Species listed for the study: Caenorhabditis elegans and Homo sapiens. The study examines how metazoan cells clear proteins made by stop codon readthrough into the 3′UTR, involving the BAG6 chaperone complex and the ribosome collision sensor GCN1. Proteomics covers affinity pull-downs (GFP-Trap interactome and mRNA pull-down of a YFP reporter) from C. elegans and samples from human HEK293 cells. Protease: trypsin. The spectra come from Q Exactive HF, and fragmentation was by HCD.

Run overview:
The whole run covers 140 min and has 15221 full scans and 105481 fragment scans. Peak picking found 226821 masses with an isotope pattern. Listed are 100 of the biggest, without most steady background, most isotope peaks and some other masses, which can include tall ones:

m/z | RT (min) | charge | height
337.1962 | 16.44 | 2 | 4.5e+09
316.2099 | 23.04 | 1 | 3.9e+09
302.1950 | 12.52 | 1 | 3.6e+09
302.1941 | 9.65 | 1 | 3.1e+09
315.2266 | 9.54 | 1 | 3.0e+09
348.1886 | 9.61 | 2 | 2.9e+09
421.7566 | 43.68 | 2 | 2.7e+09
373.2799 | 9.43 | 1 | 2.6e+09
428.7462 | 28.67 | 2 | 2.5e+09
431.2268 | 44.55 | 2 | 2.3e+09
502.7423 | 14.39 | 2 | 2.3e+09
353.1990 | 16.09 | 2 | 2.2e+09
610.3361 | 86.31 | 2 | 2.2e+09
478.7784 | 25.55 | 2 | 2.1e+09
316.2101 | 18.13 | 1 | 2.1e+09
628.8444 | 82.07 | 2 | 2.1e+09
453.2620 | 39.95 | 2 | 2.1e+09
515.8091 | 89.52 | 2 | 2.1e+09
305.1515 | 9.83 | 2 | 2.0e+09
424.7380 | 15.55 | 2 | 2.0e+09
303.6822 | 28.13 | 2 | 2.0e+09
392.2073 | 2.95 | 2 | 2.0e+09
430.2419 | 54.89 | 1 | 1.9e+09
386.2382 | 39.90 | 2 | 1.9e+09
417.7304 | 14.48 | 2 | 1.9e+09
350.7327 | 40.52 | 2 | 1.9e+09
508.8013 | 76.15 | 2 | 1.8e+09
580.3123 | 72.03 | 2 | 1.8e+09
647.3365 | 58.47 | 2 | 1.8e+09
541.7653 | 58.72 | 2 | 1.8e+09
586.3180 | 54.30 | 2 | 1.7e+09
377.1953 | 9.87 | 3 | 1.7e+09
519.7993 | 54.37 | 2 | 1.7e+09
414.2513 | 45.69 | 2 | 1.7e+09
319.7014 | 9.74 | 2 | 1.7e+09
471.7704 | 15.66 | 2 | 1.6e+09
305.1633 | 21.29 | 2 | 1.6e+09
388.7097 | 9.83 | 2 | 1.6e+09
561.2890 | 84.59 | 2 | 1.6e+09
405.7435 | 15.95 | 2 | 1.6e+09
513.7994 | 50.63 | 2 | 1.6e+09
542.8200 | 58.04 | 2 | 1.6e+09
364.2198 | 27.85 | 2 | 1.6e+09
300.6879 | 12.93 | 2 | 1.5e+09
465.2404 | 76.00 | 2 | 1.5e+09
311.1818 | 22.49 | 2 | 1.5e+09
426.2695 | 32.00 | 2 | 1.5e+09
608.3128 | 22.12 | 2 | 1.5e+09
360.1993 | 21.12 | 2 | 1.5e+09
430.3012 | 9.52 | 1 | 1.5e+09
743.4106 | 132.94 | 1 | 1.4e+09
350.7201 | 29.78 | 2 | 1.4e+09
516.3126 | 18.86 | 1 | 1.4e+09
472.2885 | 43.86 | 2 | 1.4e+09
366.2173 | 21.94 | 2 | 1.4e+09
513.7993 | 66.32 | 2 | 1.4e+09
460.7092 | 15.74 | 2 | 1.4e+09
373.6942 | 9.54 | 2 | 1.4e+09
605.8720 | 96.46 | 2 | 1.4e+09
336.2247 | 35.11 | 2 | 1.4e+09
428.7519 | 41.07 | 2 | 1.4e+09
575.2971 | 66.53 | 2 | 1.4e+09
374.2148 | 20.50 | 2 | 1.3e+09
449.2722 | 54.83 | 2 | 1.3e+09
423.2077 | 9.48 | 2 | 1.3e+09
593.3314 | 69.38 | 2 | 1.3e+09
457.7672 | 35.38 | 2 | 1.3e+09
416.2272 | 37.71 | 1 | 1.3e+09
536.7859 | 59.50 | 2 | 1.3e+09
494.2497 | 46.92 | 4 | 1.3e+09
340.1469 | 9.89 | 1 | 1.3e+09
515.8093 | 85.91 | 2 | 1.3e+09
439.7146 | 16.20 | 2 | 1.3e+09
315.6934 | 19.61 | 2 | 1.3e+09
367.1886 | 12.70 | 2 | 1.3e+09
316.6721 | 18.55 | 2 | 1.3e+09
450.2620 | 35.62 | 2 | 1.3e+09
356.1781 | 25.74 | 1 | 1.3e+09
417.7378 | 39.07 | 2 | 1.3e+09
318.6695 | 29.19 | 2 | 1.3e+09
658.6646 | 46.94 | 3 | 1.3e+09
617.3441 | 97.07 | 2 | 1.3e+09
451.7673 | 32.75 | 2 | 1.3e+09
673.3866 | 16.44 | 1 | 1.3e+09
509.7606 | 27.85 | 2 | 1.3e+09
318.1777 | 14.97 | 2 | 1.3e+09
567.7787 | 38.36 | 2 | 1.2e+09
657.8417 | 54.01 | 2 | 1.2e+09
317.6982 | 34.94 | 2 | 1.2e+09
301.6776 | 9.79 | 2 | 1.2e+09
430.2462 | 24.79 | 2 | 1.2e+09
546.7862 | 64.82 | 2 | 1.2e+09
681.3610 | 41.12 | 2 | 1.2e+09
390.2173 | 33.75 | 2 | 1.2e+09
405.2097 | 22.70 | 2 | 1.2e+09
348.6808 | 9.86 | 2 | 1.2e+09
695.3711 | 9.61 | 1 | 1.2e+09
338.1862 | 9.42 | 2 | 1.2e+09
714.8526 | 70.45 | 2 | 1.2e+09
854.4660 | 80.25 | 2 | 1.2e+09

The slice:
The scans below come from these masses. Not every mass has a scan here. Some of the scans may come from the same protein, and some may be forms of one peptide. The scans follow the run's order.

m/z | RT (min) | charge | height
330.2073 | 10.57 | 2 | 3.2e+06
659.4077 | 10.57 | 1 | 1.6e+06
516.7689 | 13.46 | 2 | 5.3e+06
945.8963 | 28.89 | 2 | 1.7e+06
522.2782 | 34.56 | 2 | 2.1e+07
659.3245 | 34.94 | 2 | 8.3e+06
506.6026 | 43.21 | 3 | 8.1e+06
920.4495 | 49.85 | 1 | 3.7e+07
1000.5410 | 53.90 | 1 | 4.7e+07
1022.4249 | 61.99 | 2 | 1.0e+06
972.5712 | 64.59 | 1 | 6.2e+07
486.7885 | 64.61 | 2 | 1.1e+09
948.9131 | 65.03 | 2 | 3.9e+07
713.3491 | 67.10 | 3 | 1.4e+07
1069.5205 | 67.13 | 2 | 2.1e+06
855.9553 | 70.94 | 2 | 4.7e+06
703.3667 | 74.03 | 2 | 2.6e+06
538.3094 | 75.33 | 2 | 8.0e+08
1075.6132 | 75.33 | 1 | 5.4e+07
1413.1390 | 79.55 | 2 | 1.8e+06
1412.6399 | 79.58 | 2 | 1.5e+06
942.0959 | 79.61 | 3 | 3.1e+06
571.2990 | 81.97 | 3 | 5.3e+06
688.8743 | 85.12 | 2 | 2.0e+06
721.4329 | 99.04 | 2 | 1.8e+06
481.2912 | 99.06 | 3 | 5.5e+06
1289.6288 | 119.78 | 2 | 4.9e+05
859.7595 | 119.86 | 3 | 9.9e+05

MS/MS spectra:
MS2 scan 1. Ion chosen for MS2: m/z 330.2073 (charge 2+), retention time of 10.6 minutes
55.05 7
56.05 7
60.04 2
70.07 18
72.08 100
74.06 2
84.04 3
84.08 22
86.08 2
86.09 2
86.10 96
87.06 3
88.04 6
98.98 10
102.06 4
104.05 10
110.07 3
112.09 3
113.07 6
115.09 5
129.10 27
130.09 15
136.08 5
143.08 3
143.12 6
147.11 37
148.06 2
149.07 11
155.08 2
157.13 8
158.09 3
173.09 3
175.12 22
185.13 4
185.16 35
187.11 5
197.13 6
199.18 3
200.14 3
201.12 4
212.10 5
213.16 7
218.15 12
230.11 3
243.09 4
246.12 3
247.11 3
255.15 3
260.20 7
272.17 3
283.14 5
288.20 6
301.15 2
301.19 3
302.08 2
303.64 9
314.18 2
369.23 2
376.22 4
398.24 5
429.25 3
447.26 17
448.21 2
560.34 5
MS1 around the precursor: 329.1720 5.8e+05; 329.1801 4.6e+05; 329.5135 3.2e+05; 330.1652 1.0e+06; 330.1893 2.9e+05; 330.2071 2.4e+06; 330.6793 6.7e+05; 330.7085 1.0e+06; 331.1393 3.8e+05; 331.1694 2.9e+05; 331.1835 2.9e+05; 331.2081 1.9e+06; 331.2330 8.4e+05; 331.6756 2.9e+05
ID: VLAGTAK
Assignment confidence: 98%
Protein: Mitochondrial inner membrane m-AAA protease component paraplegin (SPG7, Q9UQ90, Homo sapiens)
Fragment matches: immonium V = 72.08; immonium T = 74.06; immonium K-NH3 = 84.08; immonium L/I = 86.10; y_1-H2O = 129.10; y_1-NH3 = 130.09; y_1 = 147.11; int. TA-H2O = 155.08; int. LA-CO = 157.13; int. TA = 173.09; int. LA = 185.13; a_2 = 185.16; y_2-H2O = 200.14; y_2-NH3 = 201.12; int. AGT-H2O = 212.10; b_2 = 213.16; y_2 = 218.15; int. AGT = 230.11; int. AGTA = 301.15; y_3-H2O = 301.19; y_4 = 376.22; y_5-H2O = 429.25; y_5 = 447.26; y_6 = 560.34

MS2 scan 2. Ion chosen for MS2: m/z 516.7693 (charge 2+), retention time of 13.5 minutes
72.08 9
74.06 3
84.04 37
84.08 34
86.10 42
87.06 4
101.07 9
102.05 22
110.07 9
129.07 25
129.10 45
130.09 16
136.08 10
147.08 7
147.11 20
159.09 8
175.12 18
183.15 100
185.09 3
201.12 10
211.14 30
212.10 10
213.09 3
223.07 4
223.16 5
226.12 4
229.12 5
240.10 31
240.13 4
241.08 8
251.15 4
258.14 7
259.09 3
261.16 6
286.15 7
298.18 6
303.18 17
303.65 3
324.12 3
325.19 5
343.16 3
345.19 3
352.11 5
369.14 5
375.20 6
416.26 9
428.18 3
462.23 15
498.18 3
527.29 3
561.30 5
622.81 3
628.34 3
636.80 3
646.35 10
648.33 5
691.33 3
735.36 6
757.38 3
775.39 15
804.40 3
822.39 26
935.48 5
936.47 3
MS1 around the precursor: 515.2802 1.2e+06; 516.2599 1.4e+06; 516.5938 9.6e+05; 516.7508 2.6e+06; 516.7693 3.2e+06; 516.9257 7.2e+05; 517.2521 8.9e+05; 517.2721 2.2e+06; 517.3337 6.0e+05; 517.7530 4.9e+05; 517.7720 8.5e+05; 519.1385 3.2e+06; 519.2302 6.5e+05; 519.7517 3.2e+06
ID: PLSSSVSNNK
Assignment confidence: 99%
Protein: YTH domain-containing protein 1 (YTHDC1, Q96MU7, Homo sapiens)
Fragment matches: immonium V = 72.08; immonium K-NH3 = 84.08; immonium L/I = 86.10; immonium N = 87.06; y_1-H2O = 129.10; y_1-NH3 = 130.09; y_1 = 147.11; a_2 = 183.15; int. LS = 201.12; b_2 = 211.14; y_2 = 261.16; b_3 = 298.18; y_3 = 375.20; y_4 = 462.23; y_5 = 561.30; y_6 = 648.33; y_7 = 735.36; y_8 = 822.39; y_9 = 935.48

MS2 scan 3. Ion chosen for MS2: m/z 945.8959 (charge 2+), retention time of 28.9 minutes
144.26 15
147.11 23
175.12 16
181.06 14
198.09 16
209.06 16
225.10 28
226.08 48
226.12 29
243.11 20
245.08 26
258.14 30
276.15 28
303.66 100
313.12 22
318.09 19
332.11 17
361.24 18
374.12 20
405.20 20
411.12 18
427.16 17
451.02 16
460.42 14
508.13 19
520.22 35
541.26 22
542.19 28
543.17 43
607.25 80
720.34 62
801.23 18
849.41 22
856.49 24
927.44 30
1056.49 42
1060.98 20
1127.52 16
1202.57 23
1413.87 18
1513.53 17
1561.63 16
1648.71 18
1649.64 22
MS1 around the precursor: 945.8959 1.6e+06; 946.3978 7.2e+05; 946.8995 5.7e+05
ID: QNSDDEEQPQLSDEEK
Assignment confidence: 99%
Protein: RNA polymerase-associated protein LEO1 (LEO1, Q8WVC0, Homo sapiens)
Fragment matches: y_1 = 147.11; b_2-H2O = 225.10; b_2-NH3 = 226.08; int. QP = 226.12; b_2 = 243.11; int. DE = 245.08; y_2-H2O = 258.14; y_2 = 276.15; b_3-NH3 = 313.12; int. SDD = 318.09; int. DEE = 374.12; y_3 = 405.20; b_4-H2O = 427.16; y_4 = 520.22; int. PQLSD = 541.26; b_5-H2O = 542.19; b_5-NH3 = 543.17; y_5 = 607.25; y_6 = 720.34; y_8-H2O = 927.44; y_9-NH3 = 1056.49; y_10 = 1202.57; y_13 = 1561.63; y_14 = 1648.71

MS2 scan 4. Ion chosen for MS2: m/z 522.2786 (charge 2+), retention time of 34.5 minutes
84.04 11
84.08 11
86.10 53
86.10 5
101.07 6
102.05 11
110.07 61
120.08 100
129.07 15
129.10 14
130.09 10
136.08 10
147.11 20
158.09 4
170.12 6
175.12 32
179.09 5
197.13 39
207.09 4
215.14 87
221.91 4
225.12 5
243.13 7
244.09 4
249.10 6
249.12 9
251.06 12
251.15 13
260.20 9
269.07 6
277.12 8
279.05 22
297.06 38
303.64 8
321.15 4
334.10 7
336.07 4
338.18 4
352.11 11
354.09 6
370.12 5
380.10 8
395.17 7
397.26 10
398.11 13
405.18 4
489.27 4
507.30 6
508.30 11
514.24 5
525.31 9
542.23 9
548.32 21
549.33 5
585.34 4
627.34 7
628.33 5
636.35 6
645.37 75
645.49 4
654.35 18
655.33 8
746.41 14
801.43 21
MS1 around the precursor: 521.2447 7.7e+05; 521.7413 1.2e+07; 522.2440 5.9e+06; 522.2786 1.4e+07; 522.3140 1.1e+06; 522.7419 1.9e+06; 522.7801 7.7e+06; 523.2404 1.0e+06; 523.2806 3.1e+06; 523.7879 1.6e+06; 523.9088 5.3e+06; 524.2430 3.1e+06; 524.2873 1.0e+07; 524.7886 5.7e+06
ID: EIFEQHLK
Assignment confidence: 99%
Protein: Mitochondrial inner membrane m-AAA protease component paraplegin (SPG7, Q9UQ90, Homo sapiens)
Fragment matches: immonium E-H2O = 84.04; immonium K-NH3 = 84.08; immonium L/I = 86.10; immonium Q = 101.07; a_1 = 102.05; immonium H = 110.07; immonium F = 120.08; y_1-H2O = 129.10; y_1-NH3 = 130.09; y_1 = 147.11; a_2 = 215.14; b_2-H2O = 225.12; b_2 = 243.13; int. FE-CO = 249.12; int. HL = 251.15; y_2 = 260.20; int. FE = 277.12; int. EQH = 395.17; y_3 = 397.26; int. FEQ = 405.18; y_4-H2O = 507.30; y_4 = 525.31; int. FEQH = 542.23; y_5-H2O = 636.35; y_5 = 654.35; y_6 = 801.43

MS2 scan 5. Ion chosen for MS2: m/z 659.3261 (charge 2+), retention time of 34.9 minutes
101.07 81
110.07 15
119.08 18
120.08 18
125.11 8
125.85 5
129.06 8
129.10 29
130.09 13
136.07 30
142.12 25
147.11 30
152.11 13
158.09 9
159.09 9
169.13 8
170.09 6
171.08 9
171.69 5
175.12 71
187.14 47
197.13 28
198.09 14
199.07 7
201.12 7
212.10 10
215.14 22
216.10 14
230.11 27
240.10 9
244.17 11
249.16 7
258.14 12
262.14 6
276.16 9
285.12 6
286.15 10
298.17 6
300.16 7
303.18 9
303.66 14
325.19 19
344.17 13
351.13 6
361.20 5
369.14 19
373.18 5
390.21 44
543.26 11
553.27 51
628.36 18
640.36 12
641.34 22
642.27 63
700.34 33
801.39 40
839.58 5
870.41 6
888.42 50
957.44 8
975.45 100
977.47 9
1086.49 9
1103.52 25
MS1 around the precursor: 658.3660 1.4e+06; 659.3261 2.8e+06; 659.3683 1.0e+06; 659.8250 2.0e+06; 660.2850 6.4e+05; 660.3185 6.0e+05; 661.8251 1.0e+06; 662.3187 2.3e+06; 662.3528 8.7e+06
ID: LTQSSTFYSQR
Assignment confidence: 99%
Protein: Mitochondrial inner membrane m-AAA protease component paraplegin (SPG7, Q9UQ90, Homo sapiens)
Fragment matches: immonium Q = 101.07; immonium F = 120.08; immonium Y = 136.07; y_1-NH3 = 158.09; y_1 = 175.12; a_2 = 187.14; b_2-H2O = 197.13; int. QS-H2O = 198.09; int. TQ-H2O = 212.10; b_2 = 215.14; int. QS = 216.10; int. TQ = 230.11; y_2-NH3 = 286.15; y_2 = 303.18; b_3-H2O = 325.19; y_3-NH3 = 373.18; y_3 = 390.21; y_9-H2O^2 = 543.26; y_4 = 553.27; y_5 = 700.34; y_6 = 801.39; y_7-H2O = 870.41; y_7 = 888.42; y_8-H2O = 957.44; y_8 = 975.45; y_9-NH3 = 1086.49; y_9 = 1103.52

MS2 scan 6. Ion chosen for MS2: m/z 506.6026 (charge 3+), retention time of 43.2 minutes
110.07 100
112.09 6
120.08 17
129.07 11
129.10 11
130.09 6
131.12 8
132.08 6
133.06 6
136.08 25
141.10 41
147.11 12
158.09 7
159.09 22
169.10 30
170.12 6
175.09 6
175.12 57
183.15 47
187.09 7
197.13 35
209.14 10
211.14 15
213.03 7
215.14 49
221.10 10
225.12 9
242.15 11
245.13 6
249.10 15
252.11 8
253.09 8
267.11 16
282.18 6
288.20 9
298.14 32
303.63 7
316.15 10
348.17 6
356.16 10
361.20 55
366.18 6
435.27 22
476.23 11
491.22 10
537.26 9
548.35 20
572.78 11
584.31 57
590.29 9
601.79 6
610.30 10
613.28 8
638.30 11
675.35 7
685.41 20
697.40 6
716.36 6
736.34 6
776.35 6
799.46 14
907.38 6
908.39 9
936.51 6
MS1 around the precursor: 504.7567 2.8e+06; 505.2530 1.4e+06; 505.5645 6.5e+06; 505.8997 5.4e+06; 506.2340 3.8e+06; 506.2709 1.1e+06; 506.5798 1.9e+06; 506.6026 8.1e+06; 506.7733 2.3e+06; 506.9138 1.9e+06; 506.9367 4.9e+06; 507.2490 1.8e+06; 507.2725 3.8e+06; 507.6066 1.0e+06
ID: APLQGDHNHLFIR
Assignment confidence: 99%
Protein: RNA polymerase-associated protein LEO1 (LEO1, Q8WVC0, Homo sapiens)
Fragment matches: immonium H = 110.07; immonium R-NH3 = 112.09; immonium F = 120.08; a_2 = 141.10; y_1-NH3 = 158.09; b_2 = 169.10; y_1 = 175.12; b_3 = 282.18; y_2 = 288.20; y_3 = 435.27; y_4 = 548.35; y_10-NH3^2 = 610.30; y_5 = 685.41; y_6 = 799.46; y_7 = 936.51

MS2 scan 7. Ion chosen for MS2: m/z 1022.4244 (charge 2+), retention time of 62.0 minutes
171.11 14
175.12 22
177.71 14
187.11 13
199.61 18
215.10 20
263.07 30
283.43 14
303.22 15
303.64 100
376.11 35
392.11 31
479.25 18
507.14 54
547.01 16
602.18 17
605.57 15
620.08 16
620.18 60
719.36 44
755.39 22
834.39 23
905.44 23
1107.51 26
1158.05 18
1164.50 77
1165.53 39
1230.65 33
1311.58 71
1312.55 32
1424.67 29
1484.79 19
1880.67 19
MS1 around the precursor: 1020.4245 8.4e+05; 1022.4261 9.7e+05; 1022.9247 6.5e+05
ID: [Acetyl]-ADM[Oxidation]EDLFGSDADSEAERK
Assignment confidence: 99%
Protein: RNA polymerase-associated protein LEO1 (LEO1, Q8WVC0, Homo sapiens)
Fragment matches: int. DM[Oxidation] = 263.07; y_2 = 303.22; b_3 = 376.11; int. DM[Oxidation]E = 392.11; int. DM[Oxidation]ED = 507.14; b_5-H2O = 602.18; b_5 = 620.18; y_6 = 719.36; y_7 = 834.39; y_8 = 905.44; y_10 = 1107.51; y_11 = 1164.50; y_12 = 1311.58; y_13 = 1424.67

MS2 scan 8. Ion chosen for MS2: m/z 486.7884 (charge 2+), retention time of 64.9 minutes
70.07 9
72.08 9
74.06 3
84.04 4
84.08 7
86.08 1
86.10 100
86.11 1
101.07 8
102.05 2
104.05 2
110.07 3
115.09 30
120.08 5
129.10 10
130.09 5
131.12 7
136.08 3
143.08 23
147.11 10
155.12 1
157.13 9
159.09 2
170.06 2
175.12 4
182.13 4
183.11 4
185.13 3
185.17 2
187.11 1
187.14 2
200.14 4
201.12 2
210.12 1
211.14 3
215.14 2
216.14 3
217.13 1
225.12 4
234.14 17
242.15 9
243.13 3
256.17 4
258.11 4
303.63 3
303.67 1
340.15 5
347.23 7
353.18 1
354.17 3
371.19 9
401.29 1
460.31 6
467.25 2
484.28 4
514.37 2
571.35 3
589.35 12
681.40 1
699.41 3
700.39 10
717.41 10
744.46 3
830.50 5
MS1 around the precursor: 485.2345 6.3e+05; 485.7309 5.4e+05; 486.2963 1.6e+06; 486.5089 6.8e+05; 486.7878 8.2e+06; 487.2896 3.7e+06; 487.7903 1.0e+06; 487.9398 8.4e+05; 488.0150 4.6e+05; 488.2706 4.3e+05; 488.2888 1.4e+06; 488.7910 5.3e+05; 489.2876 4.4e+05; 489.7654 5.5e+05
ID: AALQELLSK
Assignment confidence: 99%
Protein: Small ribosomal subunit protein eS25 (RPS25, P62851, Homo sapiens)
Fragment matches: immonium E-H2O = 84.04; immonium K-NH3 = 84.08; immonium L/I = 86.10; immonium Q = 101.07; immonium E = 102.05; a_2 = 115.09; y_1-H2O = 129.10; y_1-NH3 = 130.09; b_2 = 143.08; y_1 = 147.11; int. AL-CO = 157.13; int. LS-H2O = 183.11; int. AL = 185.13; int. LS = 201.12; int. EL-CO = 215.14; y_2-H2O = 216.14; int. EL-H2O = 225.12; y_2 = 234.14; int. LQ = 242.15; int. EL = 243.13; b_3 = 256.17; int. QE = 258.11; y_3 = 347.23; int. LQE-H2O = 353.18; int. LQE = 371.19; y_4 = 460.31; int. LQEL = 484.28; y_5-H2O = 571.35; y_5 = 589.35; y_6-H2O = 699.41; y_6-NH3 = 700.39; y_6 = 717.41; y_7 = 830.50

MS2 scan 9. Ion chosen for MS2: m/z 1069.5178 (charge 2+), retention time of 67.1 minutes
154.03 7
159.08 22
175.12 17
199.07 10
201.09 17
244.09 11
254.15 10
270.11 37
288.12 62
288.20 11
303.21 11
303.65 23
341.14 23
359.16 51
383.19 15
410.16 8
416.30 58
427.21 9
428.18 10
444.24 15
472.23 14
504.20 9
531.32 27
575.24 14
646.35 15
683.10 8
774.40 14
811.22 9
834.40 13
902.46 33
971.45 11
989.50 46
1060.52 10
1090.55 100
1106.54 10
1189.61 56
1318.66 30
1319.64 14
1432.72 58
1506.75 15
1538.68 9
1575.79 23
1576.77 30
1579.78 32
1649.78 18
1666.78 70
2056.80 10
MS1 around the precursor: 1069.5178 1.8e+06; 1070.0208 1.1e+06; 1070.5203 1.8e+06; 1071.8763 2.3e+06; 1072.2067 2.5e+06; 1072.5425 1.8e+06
ID: ASEALSFNEVTSGAQDDLRK
Assignment confidence: 99%
Protein: Mitochondrial inner membrane m-AAA protease component paraplegin (SPG7, Q9UQ90, Homo sapiens)
Fragment matches: b_2 = 159.08; int. EA = 201.09; int. NE = 244.09; b_3-H2O = 270.11; b_3 = 288.12; y_2 = 303.21; b_4-H2O = 341.14; b_4 = 359.16; y_3 = 416.30; a_5 = 444.24; b_5 = 472.23; y_4 = 531.32; y_5 = 646.35; y_6 = 774.40; y_8 = 902.46; y_9 = 989.50; prec-H2O^2 = 1060.52; y_10 = 1090.55; y_11 = 1189.61; y_12 = 1318.66; y_13 = 1432.72; y_14 = 1579.78; y_15-NH3 = 1649.78; y_15 = 1666.78

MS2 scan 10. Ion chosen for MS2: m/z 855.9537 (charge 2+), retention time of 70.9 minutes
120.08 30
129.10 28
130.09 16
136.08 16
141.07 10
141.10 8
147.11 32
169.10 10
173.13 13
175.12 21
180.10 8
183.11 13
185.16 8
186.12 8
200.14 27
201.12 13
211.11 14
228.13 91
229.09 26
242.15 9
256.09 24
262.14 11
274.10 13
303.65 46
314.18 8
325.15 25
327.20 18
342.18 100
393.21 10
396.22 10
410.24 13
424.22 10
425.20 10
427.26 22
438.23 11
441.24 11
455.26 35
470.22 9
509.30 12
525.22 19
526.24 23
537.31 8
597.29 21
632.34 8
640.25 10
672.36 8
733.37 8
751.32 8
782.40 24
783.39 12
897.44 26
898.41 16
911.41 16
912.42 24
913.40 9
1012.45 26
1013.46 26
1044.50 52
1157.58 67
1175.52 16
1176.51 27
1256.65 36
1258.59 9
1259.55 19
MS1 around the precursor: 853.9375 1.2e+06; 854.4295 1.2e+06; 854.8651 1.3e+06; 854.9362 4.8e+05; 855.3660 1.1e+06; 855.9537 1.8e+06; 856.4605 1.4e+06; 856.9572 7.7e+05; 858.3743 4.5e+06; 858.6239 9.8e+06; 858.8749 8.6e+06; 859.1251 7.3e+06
ID: LNNLVLFDK[Carbamidomethyl]ATYDK
Assignment confidence: 75%
Other possibilities: another sequence or form (25%)
Protein: Small ribosomal subunit protein eS25 (RPS25, P62851, Homo sapiens), if the peptide is right
Fragment matches: immonium F = 120.08; y_1-H2O = 129.10; y_1-NH3 = 130.09; immonium Y = 136.08; y_1 = 147.11; a_2 = 200.14; b_2-NH3 = 211.11; b_2 = 228.13; int. NN = 229.09; y_2 = 262.14; a_3 = 314.18; b_3-NH3 = 325.15; int. NLV = 327.20; b_3 = 342.18; y_3 = 425.20; a_4 = 427.26; b_4-NH3 = 438.23; int. NNLV = 441.24; b_4 = 455.26; y_4 = 526.24; b_5-NH3 = 537.31; y_5 = 597.29; y_6 = 782.40; y_7 = 897.44; y_8 = 1044.50; y_9 = 1157.58; y_10 = 1256.65

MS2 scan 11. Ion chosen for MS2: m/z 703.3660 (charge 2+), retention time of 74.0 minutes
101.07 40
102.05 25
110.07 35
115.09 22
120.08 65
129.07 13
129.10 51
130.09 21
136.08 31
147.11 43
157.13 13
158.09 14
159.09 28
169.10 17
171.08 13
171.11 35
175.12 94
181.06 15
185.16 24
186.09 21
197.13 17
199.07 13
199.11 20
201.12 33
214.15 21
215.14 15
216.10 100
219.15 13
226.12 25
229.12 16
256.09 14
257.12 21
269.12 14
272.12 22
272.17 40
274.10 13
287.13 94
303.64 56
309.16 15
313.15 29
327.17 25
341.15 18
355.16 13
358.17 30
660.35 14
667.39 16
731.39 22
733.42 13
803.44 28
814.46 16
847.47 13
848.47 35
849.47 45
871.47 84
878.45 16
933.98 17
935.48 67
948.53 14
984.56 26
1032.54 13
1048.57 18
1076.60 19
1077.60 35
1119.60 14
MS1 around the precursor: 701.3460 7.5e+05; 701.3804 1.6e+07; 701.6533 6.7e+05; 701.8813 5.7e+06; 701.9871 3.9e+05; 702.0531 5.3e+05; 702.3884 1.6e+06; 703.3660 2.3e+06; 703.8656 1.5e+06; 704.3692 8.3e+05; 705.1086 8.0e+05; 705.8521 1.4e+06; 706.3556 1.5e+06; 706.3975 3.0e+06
ID: TNAALGFAQM[Oxidation]LPR
Assignment confidence: 99%
Protein: Mitochondrial inner membrane m-AAA protease component paraplegin (SPG7, Q9UQ90, Homo sapiens)
Fragment matches: immonium Q = 101.07; immonium F = 120.08; y_1-NH3 = 158.09; y_1 = 175.12; b_2-NH3 = 199.07; b_2 = 216.10; int. NAA = 257.12; b_3-H2O = 269.12; y_2 = 272.17; b_3 = 287.13; b_4-NH3 = 341.15; b_4 = 358.17; y_5 = 660.35; y_6-CH4SO = 667.39; y_6 = 731.39; y_8-CH4SO = 871.47; y_7 = 878.45; y_8 = 935.48; y_9-CH4SO = 984.56; y_9 = 1048.57; y_10 = 1119.60

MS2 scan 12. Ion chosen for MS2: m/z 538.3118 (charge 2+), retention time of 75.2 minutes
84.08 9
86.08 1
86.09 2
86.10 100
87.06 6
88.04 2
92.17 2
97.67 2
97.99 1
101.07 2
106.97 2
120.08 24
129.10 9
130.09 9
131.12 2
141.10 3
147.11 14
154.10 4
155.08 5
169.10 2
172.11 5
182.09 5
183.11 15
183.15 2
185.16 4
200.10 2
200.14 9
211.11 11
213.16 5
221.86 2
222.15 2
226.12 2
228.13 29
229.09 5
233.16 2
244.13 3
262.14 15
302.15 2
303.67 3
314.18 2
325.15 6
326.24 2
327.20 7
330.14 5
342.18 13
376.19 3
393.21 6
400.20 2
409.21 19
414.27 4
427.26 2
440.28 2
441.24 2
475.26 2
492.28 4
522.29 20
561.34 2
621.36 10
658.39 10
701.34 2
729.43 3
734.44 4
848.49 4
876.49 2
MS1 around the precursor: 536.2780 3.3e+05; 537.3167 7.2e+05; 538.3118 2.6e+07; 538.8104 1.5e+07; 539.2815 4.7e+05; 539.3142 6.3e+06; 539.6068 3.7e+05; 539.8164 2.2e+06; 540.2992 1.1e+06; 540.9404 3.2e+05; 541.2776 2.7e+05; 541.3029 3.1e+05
ID: LNNLVLFDK
Assignment confidence: 99%
Protein: Small ribosomal subunit protein eS25 (RPS25, P62851, Homo sapiens)
Fragment matches: immonium K-NH3 = 84.08; immonium L/I = 86.10; immonium N = 87.06; immonium D = 88.04; immonium F = 120.08; y_1-H2O = 129.10; y_1-NH3 = 130.09; y_1 = 147.11; int. LV-CO = 185.16; a_2 = 200.14; b_2-NH3 = 211.11; int. LV = 213.16; b_2 = 228.13; int. NN = 229.09; y_2-H2O = 244.13; y_2 = 262.14; b_3-NH3 = 325.15; int. LVL = 326.24; int. NLV = 327.20; b_3 = 342.18; int. LFD = 376.19; y_3 = 409.21; int. NNLV = 441.24; y_4 = 522.29; y_5 = 621.36; y_6 = 734.44; y_7 = 848.49

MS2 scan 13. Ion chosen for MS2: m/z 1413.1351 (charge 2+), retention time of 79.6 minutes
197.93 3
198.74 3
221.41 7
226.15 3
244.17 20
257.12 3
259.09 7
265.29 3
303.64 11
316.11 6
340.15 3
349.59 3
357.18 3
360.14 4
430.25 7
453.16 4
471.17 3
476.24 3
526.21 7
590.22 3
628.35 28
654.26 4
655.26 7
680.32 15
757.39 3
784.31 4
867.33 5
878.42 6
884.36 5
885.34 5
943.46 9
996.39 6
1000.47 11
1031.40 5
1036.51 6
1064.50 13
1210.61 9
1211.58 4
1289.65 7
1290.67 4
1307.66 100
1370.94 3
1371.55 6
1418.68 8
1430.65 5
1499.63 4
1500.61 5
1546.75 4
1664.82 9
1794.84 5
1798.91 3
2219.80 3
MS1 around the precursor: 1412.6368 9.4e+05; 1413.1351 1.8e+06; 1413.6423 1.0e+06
ID: QDLGEEETEETQQPPLGGEEPTWPK selected as M+1
Assignment confidence: 85%
Other possibilities: another sequence or form (15%)
Protein: Mitochondrial inner membrane m-AAA protease component paraplegin (SPG7, Q9UQ90, Homo sapiens)
Fragment matches: y_2-H2O = 226.15; y_2 = 244.17; int. QQ = 257.12; int. EE = 259.09; int. GEE = 316.11; b_3-NH3 = 340.15; b_3 = 357.18; int. EET = 360.14; y_3 = 430.25; b_5-NH3 = 526.21; y_5 = 628.35; b_6-H2O = 654.26; b_6-NH3 = 655.26; y_6 = 757.39; b_7-NH3 = 784.31; b_8-H2O = 884.36; b_8-NH3 = 885.34; y_8 = 943.46; y_9 = 1000.47; b_9 = 1031.40; y_11 = 1210.61; y_12-H2O = 1289.65; y_12 = 1307.66; b_12-H2O = 1371.55; y_13-NH3 = 1418.68; b_13-H2O = 1499.63; b_13-NH3 = 1500.61; y_14-NH3 = 1546.75; y_15 = 1664.82

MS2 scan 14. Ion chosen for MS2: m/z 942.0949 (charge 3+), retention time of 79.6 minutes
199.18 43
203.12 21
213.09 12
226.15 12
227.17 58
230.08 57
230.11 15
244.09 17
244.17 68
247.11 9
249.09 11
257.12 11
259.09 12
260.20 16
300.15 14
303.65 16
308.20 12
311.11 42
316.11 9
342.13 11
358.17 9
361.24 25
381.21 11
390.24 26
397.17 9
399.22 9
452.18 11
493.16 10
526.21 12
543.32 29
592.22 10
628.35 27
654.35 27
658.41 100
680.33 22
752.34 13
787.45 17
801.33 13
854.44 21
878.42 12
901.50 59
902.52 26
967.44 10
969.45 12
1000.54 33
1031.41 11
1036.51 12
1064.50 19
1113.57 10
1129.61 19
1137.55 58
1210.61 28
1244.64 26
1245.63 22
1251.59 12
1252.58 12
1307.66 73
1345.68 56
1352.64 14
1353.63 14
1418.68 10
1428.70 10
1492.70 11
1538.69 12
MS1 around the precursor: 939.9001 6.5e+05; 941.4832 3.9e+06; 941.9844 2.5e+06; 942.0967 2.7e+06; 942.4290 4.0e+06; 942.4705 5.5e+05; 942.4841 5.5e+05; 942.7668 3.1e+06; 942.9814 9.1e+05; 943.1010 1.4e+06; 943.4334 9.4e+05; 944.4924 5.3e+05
ID: QDLGEEETEETQQPPLGGEEPTWPK
Assignment confidence: 90%
Protein: Mitochondrial inner membrane m-AAA protease component paraplegin (SPG7, Q9UQ90, Homo sapiens)
Fragment matches: y_2-H2O = 226.15; b_2 = 244.09; y_2 = 244.17; int. LGE = 300.15; int. PPL = 308.20; int. GEE = 316.11; int. TQQ = 358.17; b_4-NH3 = 397.17; b_5-NH3 = 526.21; y_5 = 628.35; y_12^2 = 654.35; b_7 = 801.33; b_9 = 1031.41; y_10 = 1113.57; y_11 = 1210.61; y_12 = 1307.66; y_13-NH3 = 1418.68

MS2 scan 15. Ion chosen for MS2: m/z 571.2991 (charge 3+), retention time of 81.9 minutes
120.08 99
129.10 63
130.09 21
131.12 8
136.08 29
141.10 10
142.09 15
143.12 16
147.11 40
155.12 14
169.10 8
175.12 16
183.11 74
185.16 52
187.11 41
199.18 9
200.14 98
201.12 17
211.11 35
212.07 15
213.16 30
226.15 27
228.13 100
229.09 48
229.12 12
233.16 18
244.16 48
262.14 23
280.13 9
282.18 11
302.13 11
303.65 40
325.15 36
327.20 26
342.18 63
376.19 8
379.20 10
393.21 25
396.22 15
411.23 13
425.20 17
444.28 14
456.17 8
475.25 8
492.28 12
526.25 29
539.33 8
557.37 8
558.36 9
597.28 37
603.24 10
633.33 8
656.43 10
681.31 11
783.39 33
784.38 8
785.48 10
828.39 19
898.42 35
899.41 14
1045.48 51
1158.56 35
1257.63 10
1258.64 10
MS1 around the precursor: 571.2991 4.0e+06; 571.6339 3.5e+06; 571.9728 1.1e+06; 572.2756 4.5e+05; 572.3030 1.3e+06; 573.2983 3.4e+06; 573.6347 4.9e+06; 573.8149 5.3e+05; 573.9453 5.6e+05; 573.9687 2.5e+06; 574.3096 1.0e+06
Relative to scan 12, this peptide measures about 636.27 Da heavier. Recurring here: that scan's b_2, b_3, y_1 and y_2. Moved by the same mass: that scan's y_3 to 1045.48 (y_8 here), y_4 to 1158.56 (y_9 here), y_5 to 1257.63 (y_10 here).
ID: LNNLVLFDK[Carboxymethyl]ATYDK
Assignment confidence: 75%
Other possibilities: another sequence or form (25%)
Protein: Small ribosomal subunit protein eS25 (RPS25, P62851, Homo sapiens), if the peptide is right
Fragment matches: immonium F = 120.08; y_1-H2O = 129.10; y_1-NH3 = 130.09; immonium Y = 136.08; y_1 = 147.11; int. LV-CO = 185.16; a_2 = 200.14; b_2-NH3 = 211.11; int. LV = 213.16; b_2 = 228.13; int. NN = 229.09; y_2 = 262.14; int. DK[Carboxymethyl] = 302.13; b_3-NH3 = 325.15; int. NLV = 327.20; b_3 = 342.18; y_3 = 425.20; int. VLFD = 475.25; y_4 = 526.25; y_5 = 597.28; y_6 = 783.39; y_7 = 898.42; y_8 = 1045.48; y_9 = 1158.56; y_10 = 1257.63; y_10 iso1 = 1258.64

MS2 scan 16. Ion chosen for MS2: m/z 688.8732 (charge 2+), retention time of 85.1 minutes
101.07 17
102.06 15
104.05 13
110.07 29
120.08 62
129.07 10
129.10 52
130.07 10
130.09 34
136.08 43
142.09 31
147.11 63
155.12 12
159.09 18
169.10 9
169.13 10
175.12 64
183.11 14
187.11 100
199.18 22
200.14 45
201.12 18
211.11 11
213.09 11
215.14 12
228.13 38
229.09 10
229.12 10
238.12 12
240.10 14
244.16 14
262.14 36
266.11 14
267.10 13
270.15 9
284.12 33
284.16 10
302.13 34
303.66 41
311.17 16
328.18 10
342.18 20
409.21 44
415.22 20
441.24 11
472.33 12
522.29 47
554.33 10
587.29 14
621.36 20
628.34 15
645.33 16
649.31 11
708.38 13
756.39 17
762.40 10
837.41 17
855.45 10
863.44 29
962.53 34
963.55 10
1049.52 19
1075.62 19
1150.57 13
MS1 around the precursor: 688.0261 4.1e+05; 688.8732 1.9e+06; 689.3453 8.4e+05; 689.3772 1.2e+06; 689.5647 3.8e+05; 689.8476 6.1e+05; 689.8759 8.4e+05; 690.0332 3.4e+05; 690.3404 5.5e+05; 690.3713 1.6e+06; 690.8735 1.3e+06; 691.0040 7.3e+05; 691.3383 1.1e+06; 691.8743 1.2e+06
Relative to scan 12, the neutral mass is about 301.12 Da heavier. Recurring here: that scan's y_1, y_2, y_3, y_4 and y_5.
ID: DK[Carboxymethyl]LNNLVLFDK
Assignment confidence: 75%
Other possibilities: another sequence or form (25%)
Protein: Small ribosomal subunit protein eS25 (RPS25, P62851, Homo sapiens), if the peptide is right
Fragment matches: immonium F = 120.08; y_1-H2O = 129.10; y_1-NH3 = 130.09; y_1 = 147.11; y_2 = 262.14; b_2-H2O = 284.12; b_2 = 302.13; int. LNN = 342.18; y_3 = 409.21; b_3 = 415.22; int. NNLV = 441.24; y_4 = 522.29; y_5 = 621.36; b_6 = 756.39; b_7 = 855.45; y_8 = 962.53; y_9 = 1075.62

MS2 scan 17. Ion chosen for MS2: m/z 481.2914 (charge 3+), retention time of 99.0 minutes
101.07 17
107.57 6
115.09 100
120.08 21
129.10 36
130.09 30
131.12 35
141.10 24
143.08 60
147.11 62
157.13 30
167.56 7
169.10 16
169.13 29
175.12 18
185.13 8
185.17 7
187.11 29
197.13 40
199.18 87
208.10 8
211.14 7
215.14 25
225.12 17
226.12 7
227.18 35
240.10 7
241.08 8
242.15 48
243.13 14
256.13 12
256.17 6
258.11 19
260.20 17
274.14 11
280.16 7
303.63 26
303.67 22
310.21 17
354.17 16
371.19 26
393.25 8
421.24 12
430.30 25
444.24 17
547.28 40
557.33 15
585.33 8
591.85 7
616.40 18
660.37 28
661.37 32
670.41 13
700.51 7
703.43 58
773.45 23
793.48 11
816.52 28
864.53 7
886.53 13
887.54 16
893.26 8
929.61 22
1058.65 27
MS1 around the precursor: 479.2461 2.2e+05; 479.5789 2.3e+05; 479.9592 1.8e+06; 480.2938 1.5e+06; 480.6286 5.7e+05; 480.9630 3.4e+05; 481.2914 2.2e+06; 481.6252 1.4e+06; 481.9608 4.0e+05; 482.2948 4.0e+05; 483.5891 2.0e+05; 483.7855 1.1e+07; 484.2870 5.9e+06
Relative to scan 8, this peptide measures about 469.29 Da heavier. Recurring here: that scan's b_2, b_3 and y_1. Moved by the same mass: scan 8's y_2 to 703.43 (y_6 here), y_3 to 816.52 (y_7 here), y_4 to 929.61 (y_8 here), y_5 to 1058.65 (y_9 here).
ID: AALQELLSK[Carboxymethyl]GLIK
Assignment confidence: 75%
Other possibilities: another sequence or form (25%)
Protein: Small ribosomal subunit protein eS25 (RPS25, P62851, Homo sapiens), if the peptide is right
Fragment matches: immonium Q = 101.07; a_2 = 115.09; y_1-H2O = 129.10; y_1-NH3 = 130.09; b_2 = 143.08; y_1 = 147.11; b_3 = 256.17; y_2 = 260.20; int. LQE = 371.19; y_4 = 430.30; int. LSK[Carboxymethyl]G = 444.24; y_5 = 616.40; y_6 = 703.43; y_7 = 816.52; y_8 = 929.61; y_9 = 1058.65

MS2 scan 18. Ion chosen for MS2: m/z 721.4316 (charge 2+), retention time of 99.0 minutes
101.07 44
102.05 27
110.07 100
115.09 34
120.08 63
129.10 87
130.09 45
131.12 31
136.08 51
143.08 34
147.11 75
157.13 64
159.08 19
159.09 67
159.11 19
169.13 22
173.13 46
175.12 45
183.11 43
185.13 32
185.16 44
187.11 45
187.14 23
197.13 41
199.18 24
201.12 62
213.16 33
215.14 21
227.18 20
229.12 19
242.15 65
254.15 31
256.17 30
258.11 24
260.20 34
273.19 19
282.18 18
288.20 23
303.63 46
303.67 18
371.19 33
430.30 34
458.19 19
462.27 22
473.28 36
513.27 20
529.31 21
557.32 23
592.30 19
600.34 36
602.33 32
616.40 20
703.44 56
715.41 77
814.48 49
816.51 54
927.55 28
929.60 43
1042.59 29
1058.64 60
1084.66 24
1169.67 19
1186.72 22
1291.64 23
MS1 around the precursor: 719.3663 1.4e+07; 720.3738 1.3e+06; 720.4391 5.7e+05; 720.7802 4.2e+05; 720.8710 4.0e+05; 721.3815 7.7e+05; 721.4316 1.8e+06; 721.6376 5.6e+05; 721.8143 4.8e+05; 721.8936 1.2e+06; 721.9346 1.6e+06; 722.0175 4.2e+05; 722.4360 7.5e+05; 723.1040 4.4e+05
Against scan 8, the neutral mass is about 469.29 Da heavier. Shared peaks include scan 8's b_2, b_3 and y_1. Moved by the same mass: scan 8's y_2 to 703.44 (y_6 here), y_3 to 816.51 (y_7 here), y_4 to 929.60 (y_8 here), y_5 to 1058.64 (y_9 here).
ID: AALQELLSK[Carboxymethyl]GLIK
Assignment confidence: 75%
Other possibilities: another sequence or form (25%)
Protein: Small ribosomal subunit protein eS25 (RPS25, P62851, Homo sapiens), if the peptide is right
Fragment matches: immonium Q = 101.07; immonium E = 102.05; a_2 = 115.09; y_1-H2O = 129.10; y_1-NH3 = 130.09; b_2 = 143.08; y_1 = 147.11; b_3 = 256.17; y_2 = 260.20; int. LQE = 371.19; y_4 = 430.30; b_5 = 513.27; y_5 = 616.40; y_6 = 703.44; y_7 = 816.51; y_8 = 929.60; y_9 = 1058.64; y_10-NH3 = 1169.67

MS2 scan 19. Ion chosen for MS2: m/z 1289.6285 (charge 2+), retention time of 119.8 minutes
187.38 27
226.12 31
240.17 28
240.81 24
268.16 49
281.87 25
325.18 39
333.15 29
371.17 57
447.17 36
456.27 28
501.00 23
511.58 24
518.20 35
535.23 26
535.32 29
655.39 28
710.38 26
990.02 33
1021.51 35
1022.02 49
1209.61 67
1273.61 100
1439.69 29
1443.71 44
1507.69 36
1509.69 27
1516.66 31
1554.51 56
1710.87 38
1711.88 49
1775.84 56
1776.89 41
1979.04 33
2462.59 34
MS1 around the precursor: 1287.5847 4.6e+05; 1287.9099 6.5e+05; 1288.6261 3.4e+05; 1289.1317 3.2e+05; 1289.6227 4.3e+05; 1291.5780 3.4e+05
ID: QFGMAPGIGPISFPEAQEGLM[Oxidation]GIGR selected as M+2
Assignment confidence: 55%
Other possibilities: another sequence or form (45%)
Protein: Mitochondrial inner membrane m-AAA protease component paraplegin (SPG7, Q9UQ90, Homo sapiens), if the peptide is right
Fragment matches: int. APG = 226.12; int. PGI = 268.16; int. PGIG = 325.18; b_3 = 333.15; b_4-NH3 = 447.17; b_5-NH3 = 518.20; b_5 = 535.23; int. PGIGPI = 535.32; y_20^2 = 1021.51; y_20^2 iso1 = 1022.02; y_12-CH4SO = 1209.61; y_12 = 1273.61; y_14-CH4SO = 1443.71; y_17-CH4SO = 1710.87; y_17-CH4SO iso1 = 1711.88

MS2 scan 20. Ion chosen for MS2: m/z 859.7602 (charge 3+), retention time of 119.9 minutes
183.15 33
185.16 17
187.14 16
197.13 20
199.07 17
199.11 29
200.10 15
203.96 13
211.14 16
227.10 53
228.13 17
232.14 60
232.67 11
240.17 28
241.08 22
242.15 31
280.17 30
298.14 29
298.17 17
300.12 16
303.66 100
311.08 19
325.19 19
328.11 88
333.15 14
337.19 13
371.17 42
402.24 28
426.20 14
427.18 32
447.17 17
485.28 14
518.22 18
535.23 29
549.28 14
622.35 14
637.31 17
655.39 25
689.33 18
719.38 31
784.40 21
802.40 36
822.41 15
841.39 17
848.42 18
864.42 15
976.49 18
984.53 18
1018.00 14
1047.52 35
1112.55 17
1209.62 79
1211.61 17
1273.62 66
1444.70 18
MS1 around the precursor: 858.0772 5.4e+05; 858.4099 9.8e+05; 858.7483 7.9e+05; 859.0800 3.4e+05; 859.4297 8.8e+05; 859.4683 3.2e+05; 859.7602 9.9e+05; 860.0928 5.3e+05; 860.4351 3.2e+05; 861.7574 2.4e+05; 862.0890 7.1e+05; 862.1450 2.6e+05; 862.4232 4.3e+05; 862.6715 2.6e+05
ID: QFGMAPGIGPISFPEAQEGLM[Oxidation]GIGR selected as M+1
Assignment confidence: 90%
Protein: Mitochondrial inner membrane m-AAA protease component paraplegin (SPG7, Q9UQ90, Homo sapiens)
Fragment matches: int. GIG = 228.13; y_2 = 232.14; int. PIS-H2O = 280.17; int. PEA = 298.14; int. PIS = 298.17; int. PGIG = 325.19; b_3 = 333.15; y_4 = 402.24; int. PEAQ = 426.20; b_4-NH3 = 447.17; y_5-CH4SO = 485.28; b_5 = 535.23; y_5 = 549.28; y_12^2 = 637.31; y_7-CH4SO = 655.39; y_7 = 719.38; b_8 = 802.40; b_9-H2O = 841.39; y_8 = 848.42; y_9 = 976.49; y_10 = 1047.52; y_12-CH4SO = 1209.62; y_12 = 1273.62

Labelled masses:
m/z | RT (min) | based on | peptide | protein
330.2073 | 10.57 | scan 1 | VLAGTAK | SPG7
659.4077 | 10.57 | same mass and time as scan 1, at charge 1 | VLAGTAK | SPG7
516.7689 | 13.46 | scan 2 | PLSSSVSNNK | YTHDC1
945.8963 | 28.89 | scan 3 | QNSDDEEQPQLSDEEK | LEO1
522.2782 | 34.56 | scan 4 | EIFEQHLK | SPG7
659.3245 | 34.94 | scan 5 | LTQSSTFYSQR | SPG7
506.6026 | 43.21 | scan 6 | APLQGDHNHLFIR | LEO1
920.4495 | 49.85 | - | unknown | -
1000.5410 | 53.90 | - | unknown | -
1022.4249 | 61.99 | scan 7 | [Acetyl]-ADM[Oxidation]EDLFGSDADSEAERK | LEO1
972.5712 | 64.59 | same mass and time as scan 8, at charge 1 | AALQELLSK | RPS25
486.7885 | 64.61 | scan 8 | AALQELLSK | RPS25
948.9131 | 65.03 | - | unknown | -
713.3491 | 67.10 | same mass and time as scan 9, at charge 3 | ASEALSFNEVTSGAQDDLRK | SPG7
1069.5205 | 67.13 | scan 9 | ASEALSFNEVTSGAQDDLRK | SPG7
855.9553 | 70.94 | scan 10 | LNNLVLFDK[Carbamidomethyl]ATYDK (uncertain) | RPS25, if the peptide is right
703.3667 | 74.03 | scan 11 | TNAALGFAQM[Oxidation]LPR | SPG7
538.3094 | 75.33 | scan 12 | LNNLVLFDK | RPS25
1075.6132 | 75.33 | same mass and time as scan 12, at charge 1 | LNNLVLFDK | RPS25
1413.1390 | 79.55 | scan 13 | QDLGEEETEETQQPPLGGEEPTWPK selected as M+1 | SPG7
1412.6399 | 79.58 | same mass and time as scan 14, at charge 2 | QDLGEEETEETQQPPLGGEEPTWPK | SPG7
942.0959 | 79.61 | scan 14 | QDLGEEETEETQQPPLGGEEPTWPK | SPG7
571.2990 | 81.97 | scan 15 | LNNLVLFDK[Carboxymethyl]ATYDK (uncertain) | RPS25, if the peptide is right
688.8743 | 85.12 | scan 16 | DK[Carboxymethyl]LNNLVLFDK (uncertain) | RPS25, if the peptide is right
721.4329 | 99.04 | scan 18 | AALQELLSK[Carboxymethyl]GLIK (uncertain) | RPS25, if the peptide is right
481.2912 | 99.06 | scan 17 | AALQELLSK[Carboxymethyl]GLIK (uncertain) | RPS25, if the peptide is right
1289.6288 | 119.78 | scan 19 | QFGMAPGIGPISFPEAQEGLM[Oxidation]GIGR selected as M+2 (uncertain) | SPG7, if the peptide is right
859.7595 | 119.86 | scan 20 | QFGMAPGIGPISFPEAQEGLM[Oxidation]GIGR selected as M+1 | SPG7

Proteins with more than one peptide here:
- Scans 1, 4, 5, 9, 11, 13, 14 and 20: 7 peptides of Mitochondrial inner membrane m-AAA protease component paraplegin (SPG7, Q9UQ90, Homo sapiens). These scans cover residues 487-494, 498-508, 552-558, 600-612, 634-653, 664-688 and 771-795 of its 795 residues. Scan 19 may belong here too.
- Scans 3, 6 and 7: 3 peptides of RNA polymerase-associated protein LEO1 (LEO1, Q8WVC0, Homo sapiens). These scans cover residues 2-19, 227-242 and 462-474 of its 666 residues.
- Scans 8 and 12: 2 peptides of Small ribosomal subunit protein eS25 (RPS25, P62851, Homo sapiens). These scans cover residues 44-52 and 86-94 of its 125 residues. Scans 10, 15, 16, 17 and 18 may belong here too.